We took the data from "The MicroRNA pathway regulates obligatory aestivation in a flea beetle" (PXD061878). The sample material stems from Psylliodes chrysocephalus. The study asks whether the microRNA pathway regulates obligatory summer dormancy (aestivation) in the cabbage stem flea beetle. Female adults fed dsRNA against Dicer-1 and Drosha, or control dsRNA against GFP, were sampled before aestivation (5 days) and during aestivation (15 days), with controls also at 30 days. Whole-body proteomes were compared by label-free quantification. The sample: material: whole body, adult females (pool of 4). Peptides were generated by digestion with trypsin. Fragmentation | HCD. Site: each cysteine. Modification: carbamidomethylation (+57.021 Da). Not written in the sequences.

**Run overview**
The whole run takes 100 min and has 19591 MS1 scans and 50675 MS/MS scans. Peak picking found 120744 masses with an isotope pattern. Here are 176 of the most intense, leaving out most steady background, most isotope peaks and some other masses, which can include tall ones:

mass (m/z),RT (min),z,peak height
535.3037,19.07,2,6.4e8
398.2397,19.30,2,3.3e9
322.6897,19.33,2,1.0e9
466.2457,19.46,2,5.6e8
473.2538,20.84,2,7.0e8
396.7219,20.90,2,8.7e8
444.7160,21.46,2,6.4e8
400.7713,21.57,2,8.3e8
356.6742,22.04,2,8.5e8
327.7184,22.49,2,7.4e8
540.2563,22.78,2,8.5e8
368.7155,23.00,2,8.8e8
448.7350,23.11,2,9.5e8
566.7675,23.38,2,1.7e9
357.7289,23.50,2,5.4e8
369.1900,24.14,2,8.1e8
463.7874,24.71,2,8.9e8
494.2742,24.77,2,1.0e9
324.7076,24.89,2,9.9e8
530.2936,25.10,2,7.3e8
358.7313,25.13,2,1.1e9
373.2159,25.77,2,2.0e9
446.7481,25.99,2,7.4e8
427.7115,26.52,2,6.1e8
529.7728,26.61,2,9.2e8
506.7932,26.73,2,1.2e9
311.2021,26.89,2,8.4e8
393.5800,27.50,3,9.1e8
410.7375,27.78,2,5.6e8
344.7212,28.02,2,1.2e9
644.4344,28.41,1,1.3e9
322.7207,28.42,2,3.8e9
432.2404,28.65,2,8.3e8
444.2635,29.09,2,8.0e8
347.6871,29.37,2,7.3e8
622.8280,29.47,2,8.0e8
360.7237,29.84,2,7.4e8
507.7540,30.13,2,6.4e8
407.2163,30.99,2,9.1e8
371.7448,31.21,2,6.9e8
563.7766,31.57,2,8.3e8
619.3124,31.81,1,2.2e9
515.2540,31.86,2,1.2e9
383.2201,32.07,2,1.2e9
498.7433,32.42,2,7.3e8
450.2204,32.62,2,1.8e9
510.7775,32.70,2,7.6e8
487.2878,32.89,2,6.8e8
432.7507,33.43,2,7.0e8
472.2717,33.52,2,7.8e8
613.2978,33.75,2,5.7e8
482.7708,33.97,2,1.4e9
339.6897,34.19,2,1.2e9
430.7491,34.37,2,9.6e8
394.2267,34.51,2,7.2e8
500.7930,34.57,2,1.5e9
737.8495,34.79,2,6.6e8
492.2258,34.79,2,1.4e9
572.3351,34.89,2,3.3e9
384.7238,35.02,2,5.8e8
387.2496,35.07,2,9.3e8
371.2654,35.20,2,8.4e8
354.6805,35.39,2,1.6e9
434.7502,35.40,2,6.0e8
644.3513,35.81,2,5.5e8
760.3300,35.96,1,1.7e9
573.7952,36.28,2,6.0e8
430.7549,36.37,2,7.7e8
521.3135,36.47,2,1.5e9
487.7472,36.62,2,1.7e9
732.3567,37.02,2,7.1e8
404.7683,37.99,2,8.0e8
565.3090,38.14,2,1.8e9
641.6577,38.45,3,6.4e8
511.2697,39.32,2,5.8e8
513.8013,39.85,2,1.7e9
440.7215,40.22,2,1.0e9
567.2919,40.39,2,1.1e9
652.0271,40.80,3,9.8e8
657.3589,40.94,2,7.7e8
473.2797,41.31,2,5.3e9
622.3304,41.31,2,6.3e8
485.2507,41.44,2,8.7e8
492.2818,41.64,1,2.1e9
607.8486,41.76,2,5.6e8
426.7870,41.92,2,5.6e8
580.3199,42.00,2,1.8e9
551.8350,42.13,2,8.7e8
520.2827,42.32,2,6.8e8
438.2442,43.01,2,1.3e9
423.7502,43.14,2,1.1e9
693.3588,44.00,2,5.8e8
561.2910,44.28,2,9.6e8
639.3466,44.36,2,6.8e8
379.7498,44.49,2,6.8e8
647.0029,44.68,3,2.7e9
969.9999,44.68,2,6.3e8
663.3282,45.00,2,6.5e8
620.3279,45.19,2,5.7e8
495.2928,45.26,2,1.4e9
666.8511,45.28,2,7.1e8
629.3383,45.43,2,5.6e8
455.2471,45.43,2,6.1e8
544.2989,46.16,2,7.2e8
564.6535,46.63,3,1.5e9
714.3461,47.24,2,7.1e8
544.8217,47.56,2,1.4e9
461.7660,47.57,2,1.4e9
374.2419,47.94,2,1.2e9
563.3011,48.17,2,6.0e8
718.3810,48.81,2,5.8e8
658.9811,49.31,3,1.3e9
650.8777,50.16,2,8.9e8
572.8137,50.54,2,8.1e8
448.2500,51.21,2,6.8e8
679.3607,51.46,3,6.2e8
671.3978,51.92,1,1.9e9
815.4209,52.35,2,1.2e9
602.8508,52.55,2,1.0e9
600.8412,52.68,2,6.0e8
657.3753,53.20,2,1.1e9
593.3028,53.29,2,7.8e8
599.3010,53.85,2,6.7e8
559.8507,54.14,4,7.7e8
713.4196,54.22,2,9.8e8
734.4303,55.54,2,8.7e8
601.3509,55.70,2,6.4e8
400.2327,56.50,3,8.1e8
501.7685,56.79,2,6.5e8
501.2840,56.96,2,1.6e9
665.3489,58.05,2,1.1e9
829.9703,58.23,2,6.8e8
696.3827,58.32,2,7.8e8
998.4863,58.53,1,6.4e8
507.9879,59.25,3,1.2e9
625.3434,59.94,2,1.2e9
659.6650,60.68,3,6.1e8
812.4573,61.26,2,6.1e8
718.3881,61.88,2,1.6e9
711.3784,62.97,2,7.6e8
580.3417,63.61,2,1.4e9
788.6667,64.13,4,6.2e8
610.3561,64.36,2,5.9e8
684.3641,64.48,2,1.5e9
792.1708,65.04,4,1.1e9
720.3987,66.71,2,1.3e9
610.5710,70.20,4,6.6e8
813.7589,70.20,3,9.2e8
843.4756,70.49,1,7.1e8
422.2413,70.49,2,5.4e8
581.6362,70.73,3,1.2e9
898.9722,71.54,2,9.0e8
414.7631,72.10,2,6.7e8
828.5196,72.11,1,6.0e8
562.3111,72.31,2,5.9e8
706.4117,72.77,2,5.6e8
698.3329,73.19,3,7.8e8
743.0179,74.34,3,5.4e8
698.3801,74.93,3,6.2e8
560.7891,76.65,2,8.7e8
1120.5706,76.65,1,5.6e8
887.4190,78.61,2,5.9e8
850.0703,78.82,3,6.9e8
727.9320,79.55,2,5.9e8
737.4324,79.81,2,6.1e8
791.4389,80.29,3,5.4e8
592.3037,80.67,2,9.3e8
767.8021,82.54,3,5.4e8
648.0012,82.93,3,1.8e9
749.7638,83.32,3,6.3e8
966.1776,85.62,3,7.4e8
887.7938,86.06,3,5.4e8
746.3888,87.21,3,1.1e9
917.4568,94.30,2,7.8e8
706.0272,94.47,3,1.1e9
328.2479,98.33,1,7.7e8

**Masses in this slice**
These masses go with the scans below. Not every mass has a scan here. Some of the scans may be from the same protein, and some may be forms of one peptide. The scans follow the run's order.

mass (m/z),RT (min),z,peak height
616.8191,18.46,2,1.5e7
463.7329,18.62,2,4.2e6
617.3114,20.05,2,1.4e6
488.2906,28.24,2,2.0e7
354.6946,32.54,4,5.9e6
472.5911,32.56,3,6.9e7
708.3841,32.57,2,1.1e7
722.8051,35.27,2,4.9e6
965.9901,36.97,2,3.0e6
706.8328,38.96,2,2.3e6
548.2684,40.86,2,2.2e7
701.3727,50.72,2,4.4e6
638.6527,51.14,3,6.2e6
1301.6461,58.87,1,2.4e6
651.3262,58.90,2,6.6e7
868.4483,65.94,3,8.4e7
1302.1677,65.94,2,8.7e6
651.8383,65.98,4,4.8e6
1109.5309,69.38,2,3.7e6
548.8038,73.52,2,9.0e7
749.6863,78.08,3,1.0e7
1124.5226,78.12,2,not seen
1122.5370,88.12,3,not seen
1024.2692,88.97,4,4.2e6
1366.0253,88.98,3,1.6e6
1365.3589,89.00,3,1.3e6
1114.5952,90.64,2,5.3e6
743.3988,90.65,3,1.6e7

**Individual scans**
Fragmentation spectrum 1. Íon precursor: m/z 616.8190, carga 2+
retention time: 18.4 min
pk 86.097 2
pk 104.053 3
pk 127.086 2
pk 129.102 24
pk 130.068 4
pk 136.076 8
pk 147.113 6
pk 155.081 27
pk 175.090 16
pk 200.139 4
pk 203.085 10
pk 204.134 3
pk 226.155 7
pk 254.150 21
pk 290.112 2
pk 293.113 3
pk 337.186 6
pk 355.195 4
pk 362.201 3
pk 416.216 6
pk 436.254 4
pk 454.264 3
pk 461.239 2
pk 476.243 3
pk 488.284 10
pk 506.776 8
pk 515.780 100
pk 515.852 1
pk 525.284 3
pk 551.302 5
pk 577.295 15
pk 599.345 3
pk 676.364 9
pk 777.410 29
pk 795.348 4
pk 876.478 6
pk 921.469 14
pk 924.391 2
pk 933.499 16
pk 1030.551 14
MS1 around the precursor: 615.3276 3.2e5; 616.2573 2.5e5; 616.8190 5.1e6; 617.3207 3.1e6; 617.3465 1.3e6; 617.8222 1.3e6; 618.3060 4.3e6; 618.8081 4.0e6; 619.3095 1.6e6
Suggested sequence: MAPGVTVTNSQK
Probability correct: 99%
Ions assigned:
ion	m/z
y10++	515.78
y7	777.41
internal PG	155.08
y1-H2O	129.10
internal PGV	254.15
y9	933.50
a2	175.09
y5	577.30
y10	1030.55
b2	203.09
y6	676.36
y10-H2O++	506.78
y8	876.48
y1	147.11
internal TVTN	416.22
y11++	551.30
internal PGVT	355.20
y4	476.24
internal PGVTV	454.26
immonium M	104.05
y3	362.20
internal PG-CO	127.09

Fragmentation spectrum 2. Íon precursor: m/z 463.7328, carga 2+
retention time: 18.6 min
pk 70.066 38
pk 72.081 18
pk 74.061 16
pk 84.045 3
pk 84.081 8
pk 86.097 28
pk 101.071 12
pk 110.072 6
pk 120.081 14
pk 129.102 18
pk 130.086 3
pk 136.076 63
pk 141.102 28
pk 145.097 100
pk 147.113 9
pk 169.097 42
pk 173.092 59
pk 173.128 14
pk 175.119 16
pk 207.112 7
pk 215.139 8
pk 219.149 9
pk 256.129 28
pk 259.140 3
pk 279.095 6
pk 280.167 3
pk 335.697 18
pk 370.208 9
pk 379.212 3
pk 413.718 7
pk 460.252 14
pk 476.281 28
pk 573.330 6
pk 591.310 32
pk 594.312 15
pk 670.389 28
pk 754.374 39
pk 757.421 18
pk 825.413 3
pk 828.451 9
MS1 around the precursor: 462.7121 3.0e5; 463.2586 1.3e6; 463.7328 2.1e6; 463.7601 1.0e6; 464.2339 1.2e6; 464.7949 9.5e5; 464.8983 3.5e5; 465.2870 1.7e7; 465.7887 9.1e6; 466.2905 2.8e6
Suggested sequence: TAYDSITR
Probability correct: 99%
Ions assigned:
ion	m/z
a2	145.10
immonium Y	136.08
b2	173.09
y6	754.37
y5	591.31
immonium L/I	86.10
y4	476.28
a1	74.06
y1	175.12
internal IT	215.14
internal YD	279.10
y2-NH3	259.14
y7	825.41

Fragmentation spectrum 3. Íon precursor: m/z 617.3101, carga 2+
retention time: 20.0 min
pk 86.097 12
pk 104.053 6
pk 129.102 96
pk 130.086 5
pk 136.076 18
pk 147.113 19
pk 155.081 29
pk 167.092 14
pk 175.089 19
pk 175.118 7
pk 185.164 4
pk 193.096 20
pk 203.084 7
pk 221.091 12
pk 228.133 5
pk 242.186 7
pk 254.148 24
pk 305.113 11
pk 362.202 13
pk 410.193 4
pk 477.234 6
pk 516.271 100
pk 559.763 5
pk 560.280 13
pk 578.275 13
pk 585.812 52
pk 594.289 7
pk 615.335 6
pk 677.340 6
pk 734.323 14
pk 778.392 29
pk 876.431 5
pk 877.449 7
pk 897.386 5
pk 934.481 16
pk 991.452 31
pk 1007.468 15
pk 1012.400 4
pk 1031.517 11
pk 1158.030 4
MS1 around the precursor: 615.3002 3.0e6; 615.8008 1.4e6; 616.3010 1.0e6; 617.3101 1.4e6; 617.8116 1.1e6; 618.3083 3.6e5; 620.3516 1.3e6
Relative to scan 1, the neutral mass is about 0.98 Da heavier. The peaks in common include that scan's b2, y1 and y3. Shifted by that mass: that scan's y4 to 477.23, y5 to 578.28, y6 to 677.34, y7 to 778.39, y8 to 877.45.
Suggested sequence: MAPGVTVTN[Deamidated]SQK
Probability correct: 95%
Ions assigned:
ion	m/z
y10++	516.27
y1-H2O	129.10
y7	778.39
internal PGV	254.15
a2	175.09
y1	147.11
y9	934.48
y3	362.20
y5	578.28
b2	203.08
y8	877.45
y6	677.34
immonium M	104.05
y4	477.23
y1-NH3	130.09

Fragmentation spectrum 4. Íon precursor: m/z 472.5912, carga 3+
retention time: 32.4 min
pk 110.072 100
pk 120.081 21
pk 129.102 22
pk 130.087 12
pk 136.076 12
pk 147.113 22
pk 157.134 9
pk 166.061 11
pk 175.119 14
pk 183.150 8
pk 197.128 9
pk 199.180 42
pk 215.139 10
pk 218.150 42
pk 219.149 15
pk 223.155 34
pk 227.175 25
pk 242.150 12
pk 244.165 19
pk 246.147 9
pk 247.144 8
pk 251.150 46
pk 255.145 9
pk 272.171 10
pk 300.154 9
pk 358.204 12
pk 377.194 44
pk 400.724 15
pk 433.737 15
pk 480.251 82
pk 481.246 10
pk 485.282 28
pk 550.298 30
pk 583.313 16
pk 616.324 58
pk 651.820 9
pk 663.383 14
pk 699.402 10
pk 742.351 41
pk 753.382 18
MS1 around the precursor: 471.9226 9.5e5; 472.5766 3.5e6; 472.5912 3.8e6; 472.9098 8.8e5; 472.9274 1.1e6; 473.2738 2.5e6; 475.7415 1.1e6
Suggested sequence: HLALDIHMVNPR
Probability correct: 99%
Ions assigned:
ion	m/z
immonium H	110.07
y5	616.32
b2	251.15
y6++	377.19
a2	223.16
b5	550.30
y4	485.28
y6	753.38
y10++	583.31
y7++	433.74
b7++	400.72
b6	663.38
y1	175.12
y2	272.17
y2-NH3	255.15
y5-NH3++	300.15

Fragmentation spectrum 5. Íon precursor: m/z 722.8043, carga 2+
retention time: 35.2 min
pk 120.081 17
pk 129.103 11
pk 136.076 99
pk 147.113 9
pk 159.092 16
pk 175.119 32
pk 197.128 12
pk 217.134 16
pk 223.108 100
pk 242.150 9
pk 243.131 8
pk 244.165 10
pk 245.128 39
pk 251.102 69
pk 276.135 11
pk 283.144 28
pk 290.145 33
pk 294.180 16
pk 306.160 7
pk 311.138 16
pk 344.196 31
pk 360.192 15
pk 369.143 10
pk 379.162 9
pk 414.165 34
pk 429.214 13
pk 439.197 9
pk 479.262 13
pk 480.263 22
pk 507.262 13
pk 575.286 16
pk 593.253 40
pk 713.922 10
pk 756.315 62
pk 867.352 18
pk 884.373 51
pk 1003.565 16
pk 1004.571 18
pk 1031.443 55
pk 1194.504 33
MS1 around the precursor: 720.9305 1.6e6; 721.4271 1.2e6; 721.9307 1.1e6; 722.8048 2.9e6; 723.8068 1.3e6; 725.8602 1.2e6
Suggested sequence: SYYFQYSTDDR
Probability correct: 99%
Ions assigned:
ion	m/z
a2	223.11
immonium Y	136.08
b2	251.10
y6	756.32
y8	1031.44
y7	884.37
y5	593.25
b3	414.17
y9	1194.50
y2	290.15
y1	175.12
internal YF-CO	283.14
y7-NH3	867.35
immonium F	120.08
internal YF	311.14
internal FQ	276.14
internal QYS	379.16
internal YFQ	439.20

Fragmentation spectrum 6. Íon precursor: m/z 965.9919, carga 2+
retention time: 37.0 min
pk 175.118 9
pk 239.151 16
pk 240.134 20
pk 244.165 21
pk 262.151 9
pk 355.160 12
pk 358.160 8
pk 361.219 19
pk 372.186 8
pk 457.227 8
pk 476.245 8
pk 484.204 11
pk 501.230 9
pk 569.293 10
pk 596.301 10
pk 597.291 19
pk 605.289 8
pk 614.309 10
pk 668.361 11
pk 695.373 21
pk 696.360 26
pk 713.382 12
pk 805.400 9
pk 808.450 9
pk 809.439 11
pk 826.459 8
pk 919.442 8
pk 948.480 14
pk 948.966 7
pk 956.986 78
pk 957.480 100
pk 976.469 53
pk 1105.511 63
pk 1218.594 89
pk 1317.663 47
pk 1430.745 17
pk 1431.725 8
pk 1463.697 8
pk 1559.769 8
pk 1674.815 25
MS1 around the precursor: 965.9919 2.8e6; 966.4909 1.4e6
Suggested sequence: QKDELVIEGNSLEDVSR
Probability correct: 99%
Ions assigned:
ion	m/z
prec-NH3++	957.48
y11	1218.59
prec-H2O++	956.99
y10	1105.51
y9	976.47
y12	1317.66
b6-NH3	696.36
y15	1674.82
b6-H2O	695.37
b2-NH3	240.13
y3	361.22
b5-NH3	597.29
y13	1430.75
b2-H2O	239.15
b3-NH3	355.16
b6	713.38
b4-NH3	484.20
b7-NH3	809.44
b5-H2O	596.30
b5	614.31
y2	262.15
y1	175.12
y7	805.40
b4	501.23
b7-H2O	808.45
y5	605.29
internal DELV	457.23
y4	476.25
y8	919.44
b7	826.46
internal DEL	358.16
b3	372.19

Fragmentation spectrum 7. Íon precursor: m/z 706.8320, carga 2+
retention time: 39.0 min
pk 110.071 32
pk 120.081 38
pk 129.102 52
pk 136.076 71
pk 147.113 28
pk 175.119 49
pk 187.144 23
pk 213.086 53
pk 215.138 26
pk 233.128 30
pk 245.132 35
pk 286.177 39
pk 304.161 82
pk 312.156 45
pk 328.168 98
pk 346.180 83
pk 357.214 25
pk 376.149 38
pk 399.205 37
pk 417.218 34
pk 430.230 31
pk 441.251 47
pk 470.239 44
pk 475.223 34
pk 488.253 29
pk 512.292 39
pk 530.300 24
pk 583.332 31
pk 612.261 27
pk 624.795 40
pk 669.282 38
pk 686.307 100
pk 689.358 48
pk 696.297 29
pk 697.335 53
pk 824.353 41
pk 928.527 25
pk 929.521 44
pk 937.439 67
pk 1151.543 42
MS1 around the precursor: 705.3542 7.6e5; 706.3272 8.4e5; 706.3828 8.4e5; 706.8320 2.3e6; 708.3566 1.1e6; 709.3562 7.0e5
Suggested sequence: YPDVLQNYDER selected as M+1
Probability correct: 99%
Ions assigned:
ion	m/z
y2	304.16
immonium Y	136.08
y7	937.44
prec-H2O++	697.34
y1	175.12
internal PDV	312.16
y9	1151.54
y6	824.35
y10++	624.80
b3	376.15
b4	475.22
a2	233.13
y5	696.30

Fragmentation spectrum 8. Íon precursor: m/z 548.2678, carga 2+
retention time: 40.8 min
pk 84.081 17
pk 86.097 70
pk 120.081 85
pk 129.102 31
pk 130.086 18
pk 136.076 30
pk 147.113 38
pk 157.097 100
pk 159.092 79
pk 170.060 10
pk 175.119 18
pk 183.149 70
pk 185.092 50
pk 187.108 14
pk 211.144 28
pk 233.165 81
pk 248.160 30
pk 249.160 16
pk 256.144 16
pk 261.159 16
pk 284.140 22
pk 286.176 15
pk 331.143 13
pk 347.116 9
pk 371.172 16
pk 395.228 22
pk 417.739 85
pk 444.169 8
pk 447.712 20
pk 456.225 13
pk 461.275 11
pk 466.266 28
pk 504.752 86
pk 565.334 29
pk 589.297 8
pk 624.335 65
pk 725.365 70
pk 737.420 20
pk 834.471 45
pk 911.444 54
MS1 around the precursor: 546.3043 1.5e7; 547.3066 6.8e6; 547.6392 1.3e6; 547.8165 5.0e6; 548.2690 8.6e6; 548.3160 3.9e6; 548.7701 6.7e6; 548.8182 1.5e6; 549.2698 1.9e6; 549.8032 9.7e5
Suggested sequence: SPWCVAFTK
Probability correct: 99%
Ions assigned:
ion	m/z
a2	157.10
y8++	504.75
immonium F	120.08
immonium W	159.09
y6	725.37
y7	911.44
b2	185.09
y1	147.11
y1-H2O	129.10
y2	248.16
y5	565.33
y4	466.27
y3	395.23
internal PW	284.14
y7-NH3++	447.71
y1-NH3	130.09
immonium K-NH3	84.08
internal PW-CO	256.14
b3	371.17
internal CVA	331.14
y7++	456.23
internal WC	347.12
internal PWC	444.17

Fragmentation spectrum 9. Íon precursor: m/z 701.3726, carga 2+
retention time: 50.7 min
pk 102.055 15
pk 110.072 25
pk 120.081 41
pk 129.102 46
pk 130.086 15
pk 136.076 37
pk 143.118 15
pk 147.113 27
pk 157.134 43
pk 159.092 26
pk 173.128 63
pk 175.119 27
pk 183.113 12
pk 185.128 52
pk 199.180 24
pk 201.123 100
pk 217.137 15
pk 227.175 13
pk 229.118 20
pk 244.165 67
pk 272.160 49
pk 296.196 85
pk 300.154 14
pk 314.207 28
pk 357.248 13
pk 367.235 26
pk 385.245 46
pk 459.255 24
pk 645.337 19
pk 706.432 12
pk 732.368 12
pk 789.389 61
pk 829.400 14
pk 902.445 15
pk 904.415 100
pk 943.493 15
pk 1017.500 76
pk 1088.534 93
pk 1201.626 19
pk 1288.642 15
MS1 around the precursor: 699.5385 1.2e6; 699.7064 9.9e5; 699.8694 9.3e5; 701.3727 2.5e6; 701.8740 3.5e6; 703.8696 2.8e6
Suggested sequence: ISIALDGSWSQPK
Probability correct: 99%
Ions assigned:
ion	m/z
b2	201.12
y8	904.42
y10	1088.53
b3-H2O	296.20
y9	1017.50
y2	244.17
a2	173.13
y7	789.39
internal IA	185.13
internal SIA	272.16
b4	385.25
y1-H2O	129.10
internal IA-CO	157.13
b3	314.21
y1	147.11
immonium W	159.09
b4-H2O	367.24
y4	459.26
internal LD	229.12
y11	1201.63
y5	645.34
b9	943.49
y1-NH3	130.09
y12	1288.64
internal ALD	300.15
a4	357.25
y6	732.37
b2-H2O	183.11

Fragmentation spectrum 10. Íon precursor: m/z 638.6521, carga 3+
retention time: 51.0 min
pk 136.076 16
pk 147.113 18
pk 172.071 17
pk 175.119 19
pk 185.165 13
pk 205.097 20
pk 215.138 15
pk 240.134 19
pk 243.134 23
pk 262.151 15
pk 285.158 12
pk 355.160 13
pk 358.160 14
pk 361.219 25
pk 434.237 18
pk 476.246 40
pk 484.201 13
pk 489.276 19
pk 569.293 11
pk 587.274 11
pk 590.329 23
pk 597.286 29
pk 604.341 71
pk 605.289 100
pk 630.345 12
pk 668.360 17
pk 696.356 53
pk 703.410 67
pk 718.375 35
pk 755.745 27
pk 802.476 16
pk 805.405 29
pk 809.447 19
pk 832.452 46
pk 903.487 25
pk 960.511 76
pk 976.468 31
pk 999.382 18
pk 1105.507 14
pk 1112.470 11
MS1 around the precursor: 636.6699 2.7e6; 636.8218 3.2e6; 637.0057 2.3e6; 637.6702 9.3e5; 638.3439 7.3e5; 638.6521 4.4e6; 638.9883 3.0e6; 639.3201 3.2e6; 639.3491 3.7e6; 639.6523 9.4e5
Relative to scan 6, this peptide measures about 17.03 Da lighter. Recurring here: that scan's y1, y2, y3, y4, y5, y7, y9 and y10. Shifted by that mass: that scan's b3 to 355.16, b4 to 484.20, b5 to 597.29, b6 to 696.36.
Suggested sequence: [Gln->pyro-Glu]-QKDELVIEGNSLEDVSR
Probability correct: 99%
Ions assigned:
ion	m/z
y5	605.29
b6	696.36
y4	476.25
y6	718.38
y9	976.47
b5	597.29
y7	805.41
y3	361.22
internal EL	243.13
b7	809.45
b2	240.13
y1	175.12
internal GN	172.07
a6	668.36
internal EL-CO	215.14
y2	262.15
y10	1105.51
internal DEL	358.16
b3	355.16
b4	484.20
a5	569.29
y5-H2O	587.27
Probably mixed in: FGLGAEVGISTAR, 2+, precursor 639.35. Ions: b2 205.10, y4 434.24, y6 604.34, y7 703.41, y8 832.45, y9 903.49, y10 960.51

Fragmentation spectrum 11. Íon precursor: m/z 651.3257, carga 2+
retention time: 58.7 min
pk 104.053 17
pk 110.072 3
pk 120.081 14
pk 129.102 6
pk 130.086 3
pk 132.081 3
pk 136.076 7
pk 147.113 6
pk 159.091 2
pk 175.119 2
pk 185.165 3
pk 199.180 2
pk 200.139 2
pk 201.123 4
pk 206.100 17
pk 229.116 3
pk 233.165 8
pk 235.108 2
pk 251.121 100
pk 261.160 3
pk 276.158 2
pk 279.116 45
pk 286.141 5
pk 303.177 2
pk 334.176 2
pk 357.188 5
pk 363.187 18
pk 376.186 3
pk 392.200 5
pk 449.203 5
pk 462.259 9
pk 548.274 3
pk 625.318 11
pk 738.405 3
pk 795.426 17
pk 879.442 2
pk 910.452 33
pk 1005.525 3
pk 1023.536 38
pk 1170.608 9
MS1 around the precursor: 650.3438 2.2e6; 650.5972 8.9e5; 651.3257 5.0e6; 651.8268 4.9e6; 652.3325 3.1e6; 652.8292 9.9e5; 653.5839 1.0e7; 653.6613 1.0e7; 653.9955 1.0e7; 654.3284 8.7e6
Suggested sequence: MFLDGLYVSEK
Probability correct: 99%
Ions assigned:
ion	m/z
a2	251.12
b2	279.12
y9	1023.54
y8	910.45
y3	363.19
immonium M	104.05
y7	795.43
immonium F	120.08
y5	625.32
y4	462.26
y10	1170.61
internal FL-CO	233.17
immonium Y	136.08
y1-H2O	129.10
y1	147.11
internal DGLY	449.20
b3	392.20
internal LDG	286.14
internal LD-CO	201.12
internal FL	261.16
internal LD	229.12
y1-NH3	130.09
internal FLD	376.19
y6	738.41
y9-H2O	1005.53
y2	276.16
internal GLY	334.18

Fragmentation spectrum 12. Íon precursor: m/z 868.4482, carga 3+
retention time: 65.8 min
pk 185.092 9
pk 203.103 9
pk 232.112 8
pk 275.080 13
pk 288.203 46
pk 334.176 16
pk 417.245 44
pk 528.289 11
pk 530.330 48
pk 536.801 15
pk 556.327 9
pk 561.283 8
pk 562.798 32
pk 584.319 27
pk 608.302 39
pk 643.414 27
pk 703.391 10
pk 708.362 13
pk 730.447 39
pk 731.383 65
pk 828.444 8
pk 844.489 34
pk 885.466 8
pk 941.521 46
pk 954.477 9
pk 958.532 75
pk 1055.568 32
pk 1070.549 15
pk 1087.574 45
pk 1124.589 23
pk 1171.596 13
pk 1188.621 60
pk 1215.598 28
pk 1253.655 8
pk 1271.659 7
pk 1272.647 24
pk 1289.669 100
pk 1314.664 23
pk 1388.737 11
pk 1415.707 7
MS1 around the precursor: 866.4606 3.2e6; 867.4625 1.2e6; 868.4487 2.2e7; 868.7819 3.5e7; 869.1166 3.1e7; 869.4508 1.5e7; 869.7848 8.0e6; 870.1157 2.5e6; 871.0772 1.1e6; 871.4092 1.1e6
Suggested sequence: AVYLHFPINCVTTENNSIIEIR
Probability correct: 99%
Ions assigned:
ion	m/z
y11	1289.67
y8	958.53
b6	731.38
y10	1188.62
y4	530.33
y2	288.20
b8	941.52
y9	1087.57
y3	417.25
y6	730.45
b10++	608.30
y7	844.49
b9	1055.57
b10	1215.60
y5	643.41
b5	584.32
y11-NH3	1272.65
b11	1314.66
b3	334.18
y9-NH3	1070.55
y10-NH3	1171.60
b12++	708.36
internal NC	275.08
b9++	528.29
y12	1388.74
a6	703.39
internal TT-H2O	185.09
internal TT	203.10
a5	556.33
internal YLHF	561.28
b7	828.44
b12	1415.71
y11-H2O	1271.66

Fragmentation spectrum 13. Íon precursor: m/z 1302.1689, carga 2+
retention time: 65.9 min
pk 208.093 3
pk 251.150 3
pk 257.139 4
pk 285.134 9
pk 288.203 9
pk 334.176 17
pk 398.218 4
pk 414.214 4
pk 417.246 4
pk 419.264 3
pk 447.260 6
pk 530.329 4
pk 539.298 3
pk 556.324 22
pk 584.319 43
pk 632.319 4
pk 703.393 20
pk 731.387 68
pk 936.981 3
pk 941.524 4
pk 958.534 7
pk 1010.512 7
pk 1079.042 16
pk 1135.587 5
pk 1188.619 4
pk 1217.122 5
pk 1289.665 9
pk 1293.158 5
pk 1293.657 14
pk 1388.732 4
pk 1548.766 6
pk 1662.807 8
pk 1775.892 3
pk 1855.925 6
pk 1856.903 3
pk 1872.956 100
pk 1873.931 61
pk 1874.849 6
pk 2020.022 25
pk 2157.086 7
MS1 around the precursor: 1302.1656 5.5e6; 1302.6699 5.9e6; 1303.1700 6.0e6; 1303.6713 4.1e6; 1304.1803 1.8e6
Same neutral mass as scan 12, in a different charge state and at about the same time. Shared peaks include scan 12's b8, y2, y3, y4, y8, y10, y11 and y12.
Suggested sequence: AVYLHFPINCVTTENNSIIEIR
Probability correct: 99%
Ions assigned:
ion	m/z
y16	1872.96
b6	731.39
b5	584.32
y17	2020.02
a5	556.32
a6	703.39
b3	334.18
y18++	1079.04
prec-NH3++	1293.66
y2	288.20
y11	1289.67
internal HF	285.13
y14	1662.81
y18	2157.09
y8	958.53
y17++	1010.51
y16-NH3	1855.93
b4	447.26
y13	1548.77
y19++	1135.59
prec-H2O++	1293.16
y20++	1217.12
b8	941.52
y10	1188.62
y3	417.25
y12	1388.73
internal HF-CO	257.14
y4	530.33
internal YLH	414.21
internal LHF	398.22
y16++	936.98
a4	419.26
y15	1775.89
internal LH	251.15

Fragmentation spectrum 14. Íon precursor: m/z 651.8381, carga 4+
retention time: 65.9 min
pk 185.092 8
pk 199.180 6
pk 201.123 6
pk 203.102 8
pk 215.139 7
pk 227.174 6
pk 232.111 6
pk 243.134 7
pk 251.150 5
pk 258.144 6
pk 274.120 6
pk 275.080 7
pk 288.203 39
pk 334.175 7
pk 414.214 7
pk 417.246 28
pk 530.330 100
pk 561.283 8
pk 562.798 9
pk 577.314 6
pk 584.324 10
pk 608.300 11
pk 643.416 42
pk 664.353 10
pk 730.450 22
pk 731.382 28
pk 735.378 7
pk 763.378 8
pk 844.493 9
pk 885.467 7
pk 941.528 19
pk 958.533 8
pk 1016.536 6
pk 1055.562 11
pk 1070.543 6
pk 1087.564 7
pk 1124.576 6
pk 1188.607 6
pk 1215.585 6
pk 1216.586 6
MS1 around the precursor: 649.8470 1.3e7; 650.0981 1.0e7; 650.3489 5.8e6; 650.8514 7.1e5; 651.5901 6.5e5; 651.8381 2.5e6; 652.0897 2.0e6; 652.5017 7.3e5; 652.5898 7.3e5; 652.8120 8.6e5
Suggested sequence: AVYLHFPINCVTTENNSIIEIR selected as M+1
Probability correct: 99%
Ions assigned:
ion	m/z
y4	530.33
y5	643.42
y2	288.20
y3	417.25
b6	731.38
y6	730.45
b8	941.53
b10++	608.30
b9	1055.56
b5	584.32
y7	844.49
y8	958.53
internal TT-H2O	185.09
internal TT	203.10
internal YLHF	561.28
internal IE-CO	215.14
internal IE	243.13
b3	334.18
internal YLH	414.21
internal NC	275.08
y9	1087.56
internal VT	201.12
internal II-CO	199.18
y9-NH3	1070.54
b10 M+1	1216.59
y10	1188.61
internal II	227.17
b10	1215.59
internal LH	251.15

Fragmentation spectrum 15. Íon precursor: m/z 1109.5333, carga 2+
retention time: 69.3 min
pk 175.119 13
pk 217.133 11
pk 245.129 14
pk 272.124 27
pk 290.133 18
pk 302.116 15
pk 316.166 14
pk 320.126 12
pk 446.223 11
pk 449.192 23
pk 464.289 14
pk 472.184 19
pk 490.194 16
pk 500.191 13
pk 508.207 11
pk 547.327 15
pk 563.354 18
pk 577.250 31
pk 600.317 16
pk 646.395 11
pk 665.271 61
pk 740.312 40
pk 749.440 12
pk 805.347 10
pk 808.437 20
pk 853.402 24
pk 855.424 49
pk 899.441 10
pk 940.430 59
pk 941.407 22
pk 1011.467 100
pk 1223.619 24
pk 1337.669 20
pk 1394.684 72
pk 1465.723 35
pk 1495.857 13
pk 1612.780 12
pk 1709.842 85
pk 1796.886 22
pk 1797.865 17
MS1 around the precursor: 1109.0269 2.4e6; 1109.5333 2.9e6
Suggested sequence: TSTMSPFAGNLVASLYQCNR selected as M+1
Probability correct: 90%
Ions assigned:
ion	m/z
y8	1011.47
y15	1709.84
y12	1394.68
y7	940.43
y15++	855.42
y5	740.31
y13	1465.72
y4	577.25
b3-H2O	272.12
y10	1223.62
y6	853.40
y3	449.19
y16	1796.89
y11	1337.67
b3	290.13
internal PFAGNL	600.32
b5-H2O	490.19
internal STM-H2O	302.12
internal PF	245.13
internal PFA	316.17
y1	175.12
y14	1612.78
internal STM	320.13
internal PF-CO	217.13
b5	508.21
b8-H2O	805.35

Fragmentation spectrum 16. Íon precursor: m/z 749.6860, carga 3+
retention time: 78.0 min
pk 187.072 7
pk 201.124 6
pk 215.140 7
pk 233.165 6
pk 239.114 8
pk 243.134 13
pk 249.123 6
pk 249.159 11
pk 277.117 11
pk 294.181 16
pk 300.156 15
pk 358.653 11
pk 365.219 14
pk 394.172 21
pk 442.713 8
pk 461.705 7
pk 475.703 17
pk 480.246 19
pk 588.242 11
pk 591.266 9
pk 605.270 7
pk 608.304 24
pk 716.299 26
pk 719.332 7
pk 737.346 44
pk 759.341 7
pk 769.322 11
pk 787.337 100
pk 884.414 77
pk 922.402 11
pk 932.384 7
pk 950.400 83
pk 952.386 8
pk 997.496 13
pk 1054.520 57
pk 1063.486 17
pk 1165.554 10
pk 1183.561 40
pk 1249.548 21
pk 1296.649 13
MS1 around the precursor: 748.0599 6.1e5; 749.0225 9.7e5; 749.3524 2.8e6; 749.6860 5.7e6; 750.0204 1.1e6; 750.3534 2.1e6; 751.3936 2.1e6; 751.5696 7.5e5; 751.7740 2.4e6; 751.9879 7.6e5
Suggested sequence: THDSFQAYIEGLFEQDAFK selected as M+1
Probability correct: 99%
Ions assigned:
ion	m/z
b7	787.34
b8	950.40
y7	884.41
y9	1054.52
y6	737.35
y10	1183.56
b6	716.30
y5	608.30
b11	1249.55
b7++	394.17
y4	480.25
b8++	475.70
b9	1063.49
y2	294.18
internal IEG	300.16
y3	365.22
y8	997.50
internal IE	243.13
y11	1296.65
internal FE	277.12
b7-H2O	769.32
b5	588.24
a8	922.40
b6++	358.65
y10-H2O	1165.55
b2	239.11
y7++	442.71
internal EG	187.07
b8-H2O	932.38
a7	759.34
y6-H2O	719.33
internal IE-CO	215.14
internal FE-CO	249.12

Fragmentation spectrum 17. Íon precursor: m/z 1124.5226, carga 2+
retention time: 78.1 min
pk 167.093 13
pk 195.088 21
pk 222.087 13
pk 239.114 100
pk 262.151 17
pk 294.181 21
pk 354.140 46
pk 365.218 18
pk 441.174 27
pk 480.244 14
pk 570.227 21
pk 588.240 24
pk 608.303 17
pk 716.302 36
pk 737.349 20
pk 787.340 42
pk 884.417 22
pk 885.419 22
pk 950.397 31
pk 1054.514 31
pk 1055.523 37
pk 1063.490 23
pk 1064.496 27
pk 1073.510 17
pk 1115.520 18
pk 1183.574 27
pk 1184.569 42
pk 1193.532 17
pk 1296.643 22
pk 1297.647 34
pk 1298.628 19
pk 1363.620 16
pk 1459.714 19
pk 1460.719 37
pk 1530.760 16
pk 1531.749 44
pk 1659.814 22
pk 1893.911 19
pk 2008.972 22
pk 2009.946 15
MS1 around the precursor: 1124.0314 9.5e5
Suggested sequence: THDSFQAYIEGLFEQDAFK selected as M+2
Probability correct: 99%
Ions assigned:
ion	m/z
b2	239.11
b3	354.14
y10 M+1	1184.57
b7	787.34
y9 M+1	1055.52
y12 M+1	1460.72
b6	716.30
y11 M+1	1297.65
b8	950.40
y9	1054.51
b4	441.17
y18-NH3++	1064.50
y10	1183.57
b5	588.24
b9	1063.49
y11	1296.64
y7 M+1	885.42
y7	884.42
y2	294.18
b5-H2O	570.23
y6	737.35
y12	1459.71
y3	365.22
y5	608.30
y13	1530.76
y4	480.24

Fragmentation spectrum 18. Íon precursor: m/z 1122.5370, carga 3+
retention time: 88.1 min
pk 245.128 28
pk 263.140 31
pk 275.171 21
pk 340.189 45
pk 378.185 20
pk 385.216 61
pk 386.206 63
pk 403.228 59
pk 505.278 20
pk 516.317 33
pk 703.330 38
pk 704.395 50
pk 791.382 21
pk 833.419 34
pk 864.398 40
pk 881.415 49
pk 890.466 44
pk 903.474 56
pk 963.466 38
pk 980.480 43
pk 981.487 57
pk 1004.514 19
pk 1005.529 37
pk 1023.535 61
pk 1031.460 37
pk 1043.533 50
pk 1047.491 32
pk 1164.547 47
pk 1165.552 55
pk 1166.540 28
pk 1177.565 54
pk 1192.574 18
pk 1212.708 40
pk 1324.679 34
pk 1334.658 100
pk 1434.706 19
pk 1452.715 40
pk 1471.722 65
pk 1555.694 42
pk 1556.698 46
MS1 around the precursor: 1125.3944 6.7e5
Suggested sequence: VMFFLNEVPIEFTDCSVGLCNWSTIQQK selected as M+3
Probability correct: 90%
Ions assigned:
ion	m/z
y11	1334.66
y3-NH3	386.21
y3	403.23
b8 M+1	981.49
y9 M+1	1165.55
y6	704.40
b7	881.42
y9	1164.55
internal PIE	340.19
y7	890.47
b8	980.48
b7-NH3	864.40
internal PIEFTD	703.33
b8-NH3	963.47
y4	516.32
y2	275.17
b3	378.19
y8	1004.51

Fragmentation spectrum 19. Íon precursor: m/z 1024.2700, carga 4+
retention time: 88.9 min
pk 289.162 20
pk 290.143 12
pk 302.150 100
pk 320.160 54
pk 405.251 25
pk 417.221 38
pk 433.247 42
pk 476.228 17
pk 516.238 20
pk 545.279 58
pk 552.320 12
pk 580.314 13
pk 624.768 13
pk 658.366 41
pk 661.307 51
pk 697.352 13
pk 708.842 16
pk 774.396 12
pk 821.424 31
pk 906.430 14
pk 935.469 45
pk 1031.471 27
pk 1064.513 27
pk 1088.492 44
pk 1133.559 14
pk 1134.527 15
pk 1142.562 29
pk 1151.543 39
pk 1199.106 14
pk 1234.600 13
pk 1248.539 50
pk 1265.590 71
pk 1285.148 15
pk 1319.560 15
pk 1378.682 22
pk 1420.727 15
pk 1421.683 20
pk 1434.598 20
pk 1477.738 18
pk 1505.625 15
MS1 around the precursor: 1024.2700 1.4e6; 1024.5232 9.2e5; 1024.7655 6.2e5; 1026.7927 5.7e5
Suggested sequence: ATFIFGDTSSLLSALTALGTNKDYNLLNSENYLQQNR selected as M+1
Probability correct: 99%
Ions assigned:
ion	m/z
b3-H2O	302.15
y10	1265.59
y4	545.28
b3	320.16
y7	935.47
b4	433.25
y5	658.37
y9	1151.54
y3	417.22
y6	821.42
y19++	1142.56
y8	1064.51
a4	405.25
y11	1378.68
y2	289.16
y9-NH3	1134.53
y22++	1285.15
y25++	1420.73
y20++	1199.11
y19-H2O++	1133.56
y21++	1234.60
b5	580.31
a5	552.32

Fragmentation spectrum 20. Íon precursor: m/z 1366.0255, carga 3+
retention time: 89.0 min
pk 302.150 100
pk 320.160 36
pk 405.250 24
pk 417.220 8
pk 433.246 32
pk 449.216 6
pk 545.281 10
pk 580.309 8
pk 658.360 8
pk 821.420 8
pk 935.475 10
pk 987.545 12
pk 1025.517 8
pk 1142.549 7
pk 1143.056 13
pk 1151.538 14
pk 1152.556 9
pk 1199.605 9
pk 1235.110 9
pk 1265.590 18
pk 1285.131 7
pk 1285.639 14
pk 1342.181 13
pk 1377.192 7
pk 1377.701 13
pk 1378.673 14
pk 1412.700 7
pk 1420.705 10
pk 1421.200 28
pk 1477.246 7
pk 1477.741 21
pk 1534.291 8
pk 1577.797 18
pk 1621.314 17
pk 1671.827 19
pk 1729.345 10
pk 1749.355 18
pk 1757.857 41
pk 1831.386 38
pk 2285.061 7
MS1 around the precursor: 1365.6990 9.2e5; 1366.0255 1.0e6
Suggested sequence: ATFIFGDTSSLLSALTALGTN[Deamidated]KDYNLLNSENYLQQNR selected as M+2
Probability correct: 55%
Runners-up: ATFIFGDTSSLLSALTALGTNKDYN[Deamidated]LLNSENYLQQNR selected as M+2, probability 30%
Ions assigned for the first candidate:
ion	m/z
b3-H2O	302.15
y32++	1757.86
y33++	1831.39
b3	320.16
b4	433.25
y25++	1421.20
a4	405.25
y26++	1477.74
y30++	1671.83
y10	1265.59
y28++	1577.80
y32-NH3++	1749.36
y29++	1621.31
y11	1378.67
y22++	1285.64
y9	1151.54
y24++	1377.70
y19++	1143.06
y23++	1342.18
y4	545.28
y31++	1729.35
y7	935.48
y21++	1235.11
y20++	1199.61
y6	821.42
y3	417.22
b5	580.31
y5	658.36
y27++	1534.29
y19	2285.06
y25-NH3++	1412.70

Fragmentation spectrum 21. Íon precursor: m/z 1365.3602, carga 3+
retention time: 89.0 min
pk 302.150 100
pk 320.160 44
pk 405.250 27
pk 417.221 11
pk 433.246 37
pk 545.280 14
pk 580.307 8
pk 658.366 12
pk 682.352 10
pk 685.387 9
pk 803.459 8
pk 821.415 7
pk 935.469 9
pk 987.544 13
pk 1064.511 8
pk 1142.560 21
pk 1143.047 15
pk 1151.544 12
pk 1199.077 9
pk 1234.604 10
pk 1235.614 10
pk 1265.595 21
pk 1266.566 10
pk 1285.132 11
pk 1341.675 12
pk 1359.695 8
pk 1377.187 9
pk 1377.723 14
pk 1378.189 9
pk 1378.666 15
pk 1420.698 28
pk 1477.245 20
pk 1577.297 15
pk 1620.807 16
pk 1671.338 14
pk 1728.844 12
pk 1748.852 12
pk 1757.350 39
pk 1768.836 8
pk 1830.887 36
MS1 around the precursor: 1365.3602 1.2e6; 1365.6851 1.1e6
Suggested sequence: ATFIFGDTSSLLSALTALGTNKDYNLLNSENYLQQNR selected as M+1
Probability correct: 99%
Ions assigned:
ion	m/z
b3-H2O	302.15
b3	320.16
y32++	1757.35
b4	433.25
y33++	1830.89
y25++	1420.70
a4	405.25
y19++	1142.56
y10	1265.60
y26++	1477.25
y29++	1620.81
y28++	1577.30
y11	1378.67
y4	545.28
y30++	1671.34
y23++	1341.68
y31++	1728.84
y9	1151.54
y5	658.37
y32-NH3++	1748.85
y22++	1285.13
y3	417.22
b12-H2O	1235.61
y21++	1234.60
y7	935.47
y24++	1377.19
y20++	1199.08
b5	580.31
y14	1768.84
y8	1064.51
y6	821.42

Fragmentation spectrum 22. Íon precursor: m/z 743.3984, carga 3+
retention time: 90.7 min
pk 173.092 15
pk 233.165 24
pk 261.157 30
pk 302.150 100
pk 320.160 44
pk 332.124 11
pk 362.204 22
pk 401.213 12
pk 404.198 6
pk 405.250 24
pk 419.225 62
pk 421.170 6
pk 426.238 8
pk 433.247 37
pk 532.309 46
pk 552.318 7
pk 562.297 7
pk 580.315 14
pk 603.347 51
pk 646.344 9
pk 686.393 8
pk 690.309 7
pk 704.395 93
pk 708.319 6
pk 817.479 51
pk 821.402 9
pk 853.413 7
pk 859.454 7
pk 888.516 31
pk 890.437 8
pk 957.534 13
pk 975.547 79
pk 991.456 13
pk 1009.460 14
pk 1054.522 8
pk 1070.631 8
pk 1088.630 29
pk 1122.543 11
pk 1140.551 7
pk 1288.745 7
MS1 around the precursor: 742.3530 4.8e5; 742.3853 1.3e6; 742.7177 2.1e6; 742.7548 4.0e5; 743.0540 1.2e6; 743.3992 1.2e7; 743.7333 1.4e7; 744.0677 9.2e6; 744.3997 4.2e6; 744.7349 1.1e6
Suggested sequence: ATFIFGDTSSLLSALTALGTNK
Probability correct: 99%
Ions assigned:
ion	m/z
b3-H2O	302.15
y7	704.40
y10	975.55
y4	419.23
y6	603.35
y8	817.48
y5	532.31
b3	320.16
b4	433.25
y9	888.52
y2	261.16
y11	1088.63
a4	405.25
y3	362.20
b2	173.09
b10-H2O	1009.46
b5	580.32
y10-H2O	957.53
y4-H2O	401.21
b11-H2O	1122.54
b8	853.41
b11	1140.55
a5	552.32
y13	1288.75
internal FGDT	421.17

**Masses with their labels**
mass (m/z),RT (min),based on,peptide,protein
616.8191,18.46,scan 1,MAPGVTVTNSQK,Large ribosomal subunit protein uL6 (A0A9P0CHS1)
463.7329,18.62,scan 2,TAYDSITR,Multiple inositol polyphosphate phosphatase 1 (A0A9P0CY99)
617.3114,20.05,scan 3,MAPGVTVTN[Deamidated]SQK,Large ribosomal subunit protein uL6 (A0A9P0CHS1)
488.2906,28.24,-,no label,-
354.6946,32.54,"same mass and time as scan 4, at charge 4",HLALDIHMVNPR,Large ribosomal subunit protein uL6 (A0A9P0CHS1)
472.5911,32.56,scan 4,HLALDIHMVNPR,Large ribosomal subunit protein uL6 (A0A9P0CHS1)
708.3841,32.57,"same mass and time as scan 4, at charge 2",HLALDIHMVNPR,Large ribosomal subunit protein uL6 (A0A9P0CHS1)
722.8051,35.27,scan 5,SYYFQYSTDDR,Multiple inositol polyphosphate phosphatase 1 (A0A9P0CY99)
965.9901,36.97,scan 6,QKDELVIEGNSLEDVSR,Large ribosomal subunit protein uL6 (A0A9P0CHS1)
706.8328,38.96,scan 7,YPDVLQNYDER selected as M+1,Multiple inositol polyphosphate phosphatase 1 (A0A9P0CY99)
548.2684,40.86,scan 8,SPWCVAFTK,Multiple inositol polyphosphate phosphatase 1 (A0A9P0CY99)
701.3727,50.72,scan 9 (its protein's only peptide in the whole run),ISIALDGSWSQPK,Myrosinase 1-like (A0A9P0CJT8) (rests on one peptide)
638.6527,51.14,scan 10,[Gln->pyro-Glu]-QKDELVIEGNSLEDVSR,Large ribosomal subunit protein uL6 (A0A9P0CHS1)
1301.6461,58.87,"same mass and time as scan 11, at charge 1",MFLDGLYVSEK,Large ribosomal subunit protein uL6 (A0A9P0CHS1)
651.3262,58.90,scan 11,MFLDGLYVSEK,Large ribosomal subunit protein uL6 (A0A9P0CHS1)
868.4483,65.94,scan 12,AVYLHFPINCVTTENNSIIEIR,Large ribosomal subunit protein uL6 (A0A9P0CHS1)
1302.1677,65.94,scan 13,AVYLHFPINCVTTENNSIIEIR,Large ribosomal subunit protein uL6 (A0A9P0CHS1)
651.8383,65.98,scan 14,AVYLHFPINCVTTENNSIIEIR selected as M+1,Large ribosomal subunit protein uL6 (A0A9P0CHS1)
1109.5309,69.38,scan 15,TSTMSPFAGNLVASLYQCNR selected as M+1,Multiple inositol polyphosphate phosphatase 1 (A0A9P0CY99)
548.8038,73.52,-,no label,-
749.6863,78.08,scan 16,THDSFQAYIEGLFEQDAFK selected as M+1,Multiple inositol polyphosphate phosphatase 1 (A0A9P0CY99)
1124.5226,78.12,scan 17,THDSFQAYIEGLFEQDAFK selected as M+2,Multiple inositol polyphosphate phosphatase 1 (A0A9P0CY99)
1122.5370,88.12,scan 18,VMFFLNEVPIEFTDCSVGLCNWSTIQQK selected as M+3,Multiple inositol polyphosphate phosphatase 1 (A0A9P0CY99)
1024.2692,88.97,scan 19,ATFIFGDTSSLLSALTALGTNKDYNLLNSENYLQQNR selected as M+1,Multiple inositol polyphosphate phosphatase 1 (A0A9P0CY99)
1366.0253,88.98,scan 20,ATFIFGDTSSLLSALTALGTN[Deamidated]KDYNLLNSENYLQQNR selected as M+2 (uncertain),Multiple inositol polyphosphate phosphatase 1 (A0A9P0CY99)
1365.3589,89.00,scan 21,ATFIFGDTSSLLSALTALGTNKDYNLLNSENYLQQNR selected as M+1,Multiple inositol polyphosphate phosphatase 1 (A0A9P0CY99)
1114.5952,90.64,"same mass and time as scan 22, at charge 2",ATFIFGDTSSLLSALTALGTNK,Multiple inositol polyphosphate phosphatase 1 (A0A9P0CY99)
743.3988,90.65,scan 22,ATFIFGDTSSLLSALTALGTNK,Multiple inositol polyphosphate phosphatase 1 (A0A9P0CY99)

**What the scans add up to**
- Scans 1, 3, 4, 6, 10, 11, 12, 13 and 14: 5 peptides of Large ribosomal subunit protein uL6 (PSYICH_LOCUS4786, A0A9P0CHS1). These scans cover residues 40-51, 92-113, 126-154 and 172-182 of its 188 residues.
- Scans 2, 5, 7, 8, 15, 16, 17, 18, 19, 20, 21 and 22: 9 peptides of Multiple inositol polyphosphate phosphatase 1 (PSYICH_LOCUS9251, A0A9P0CY99). These scans cover residues 222-229, 334-374, 469-477, 530-566, 571-590 and 596-623 of its 664 residues.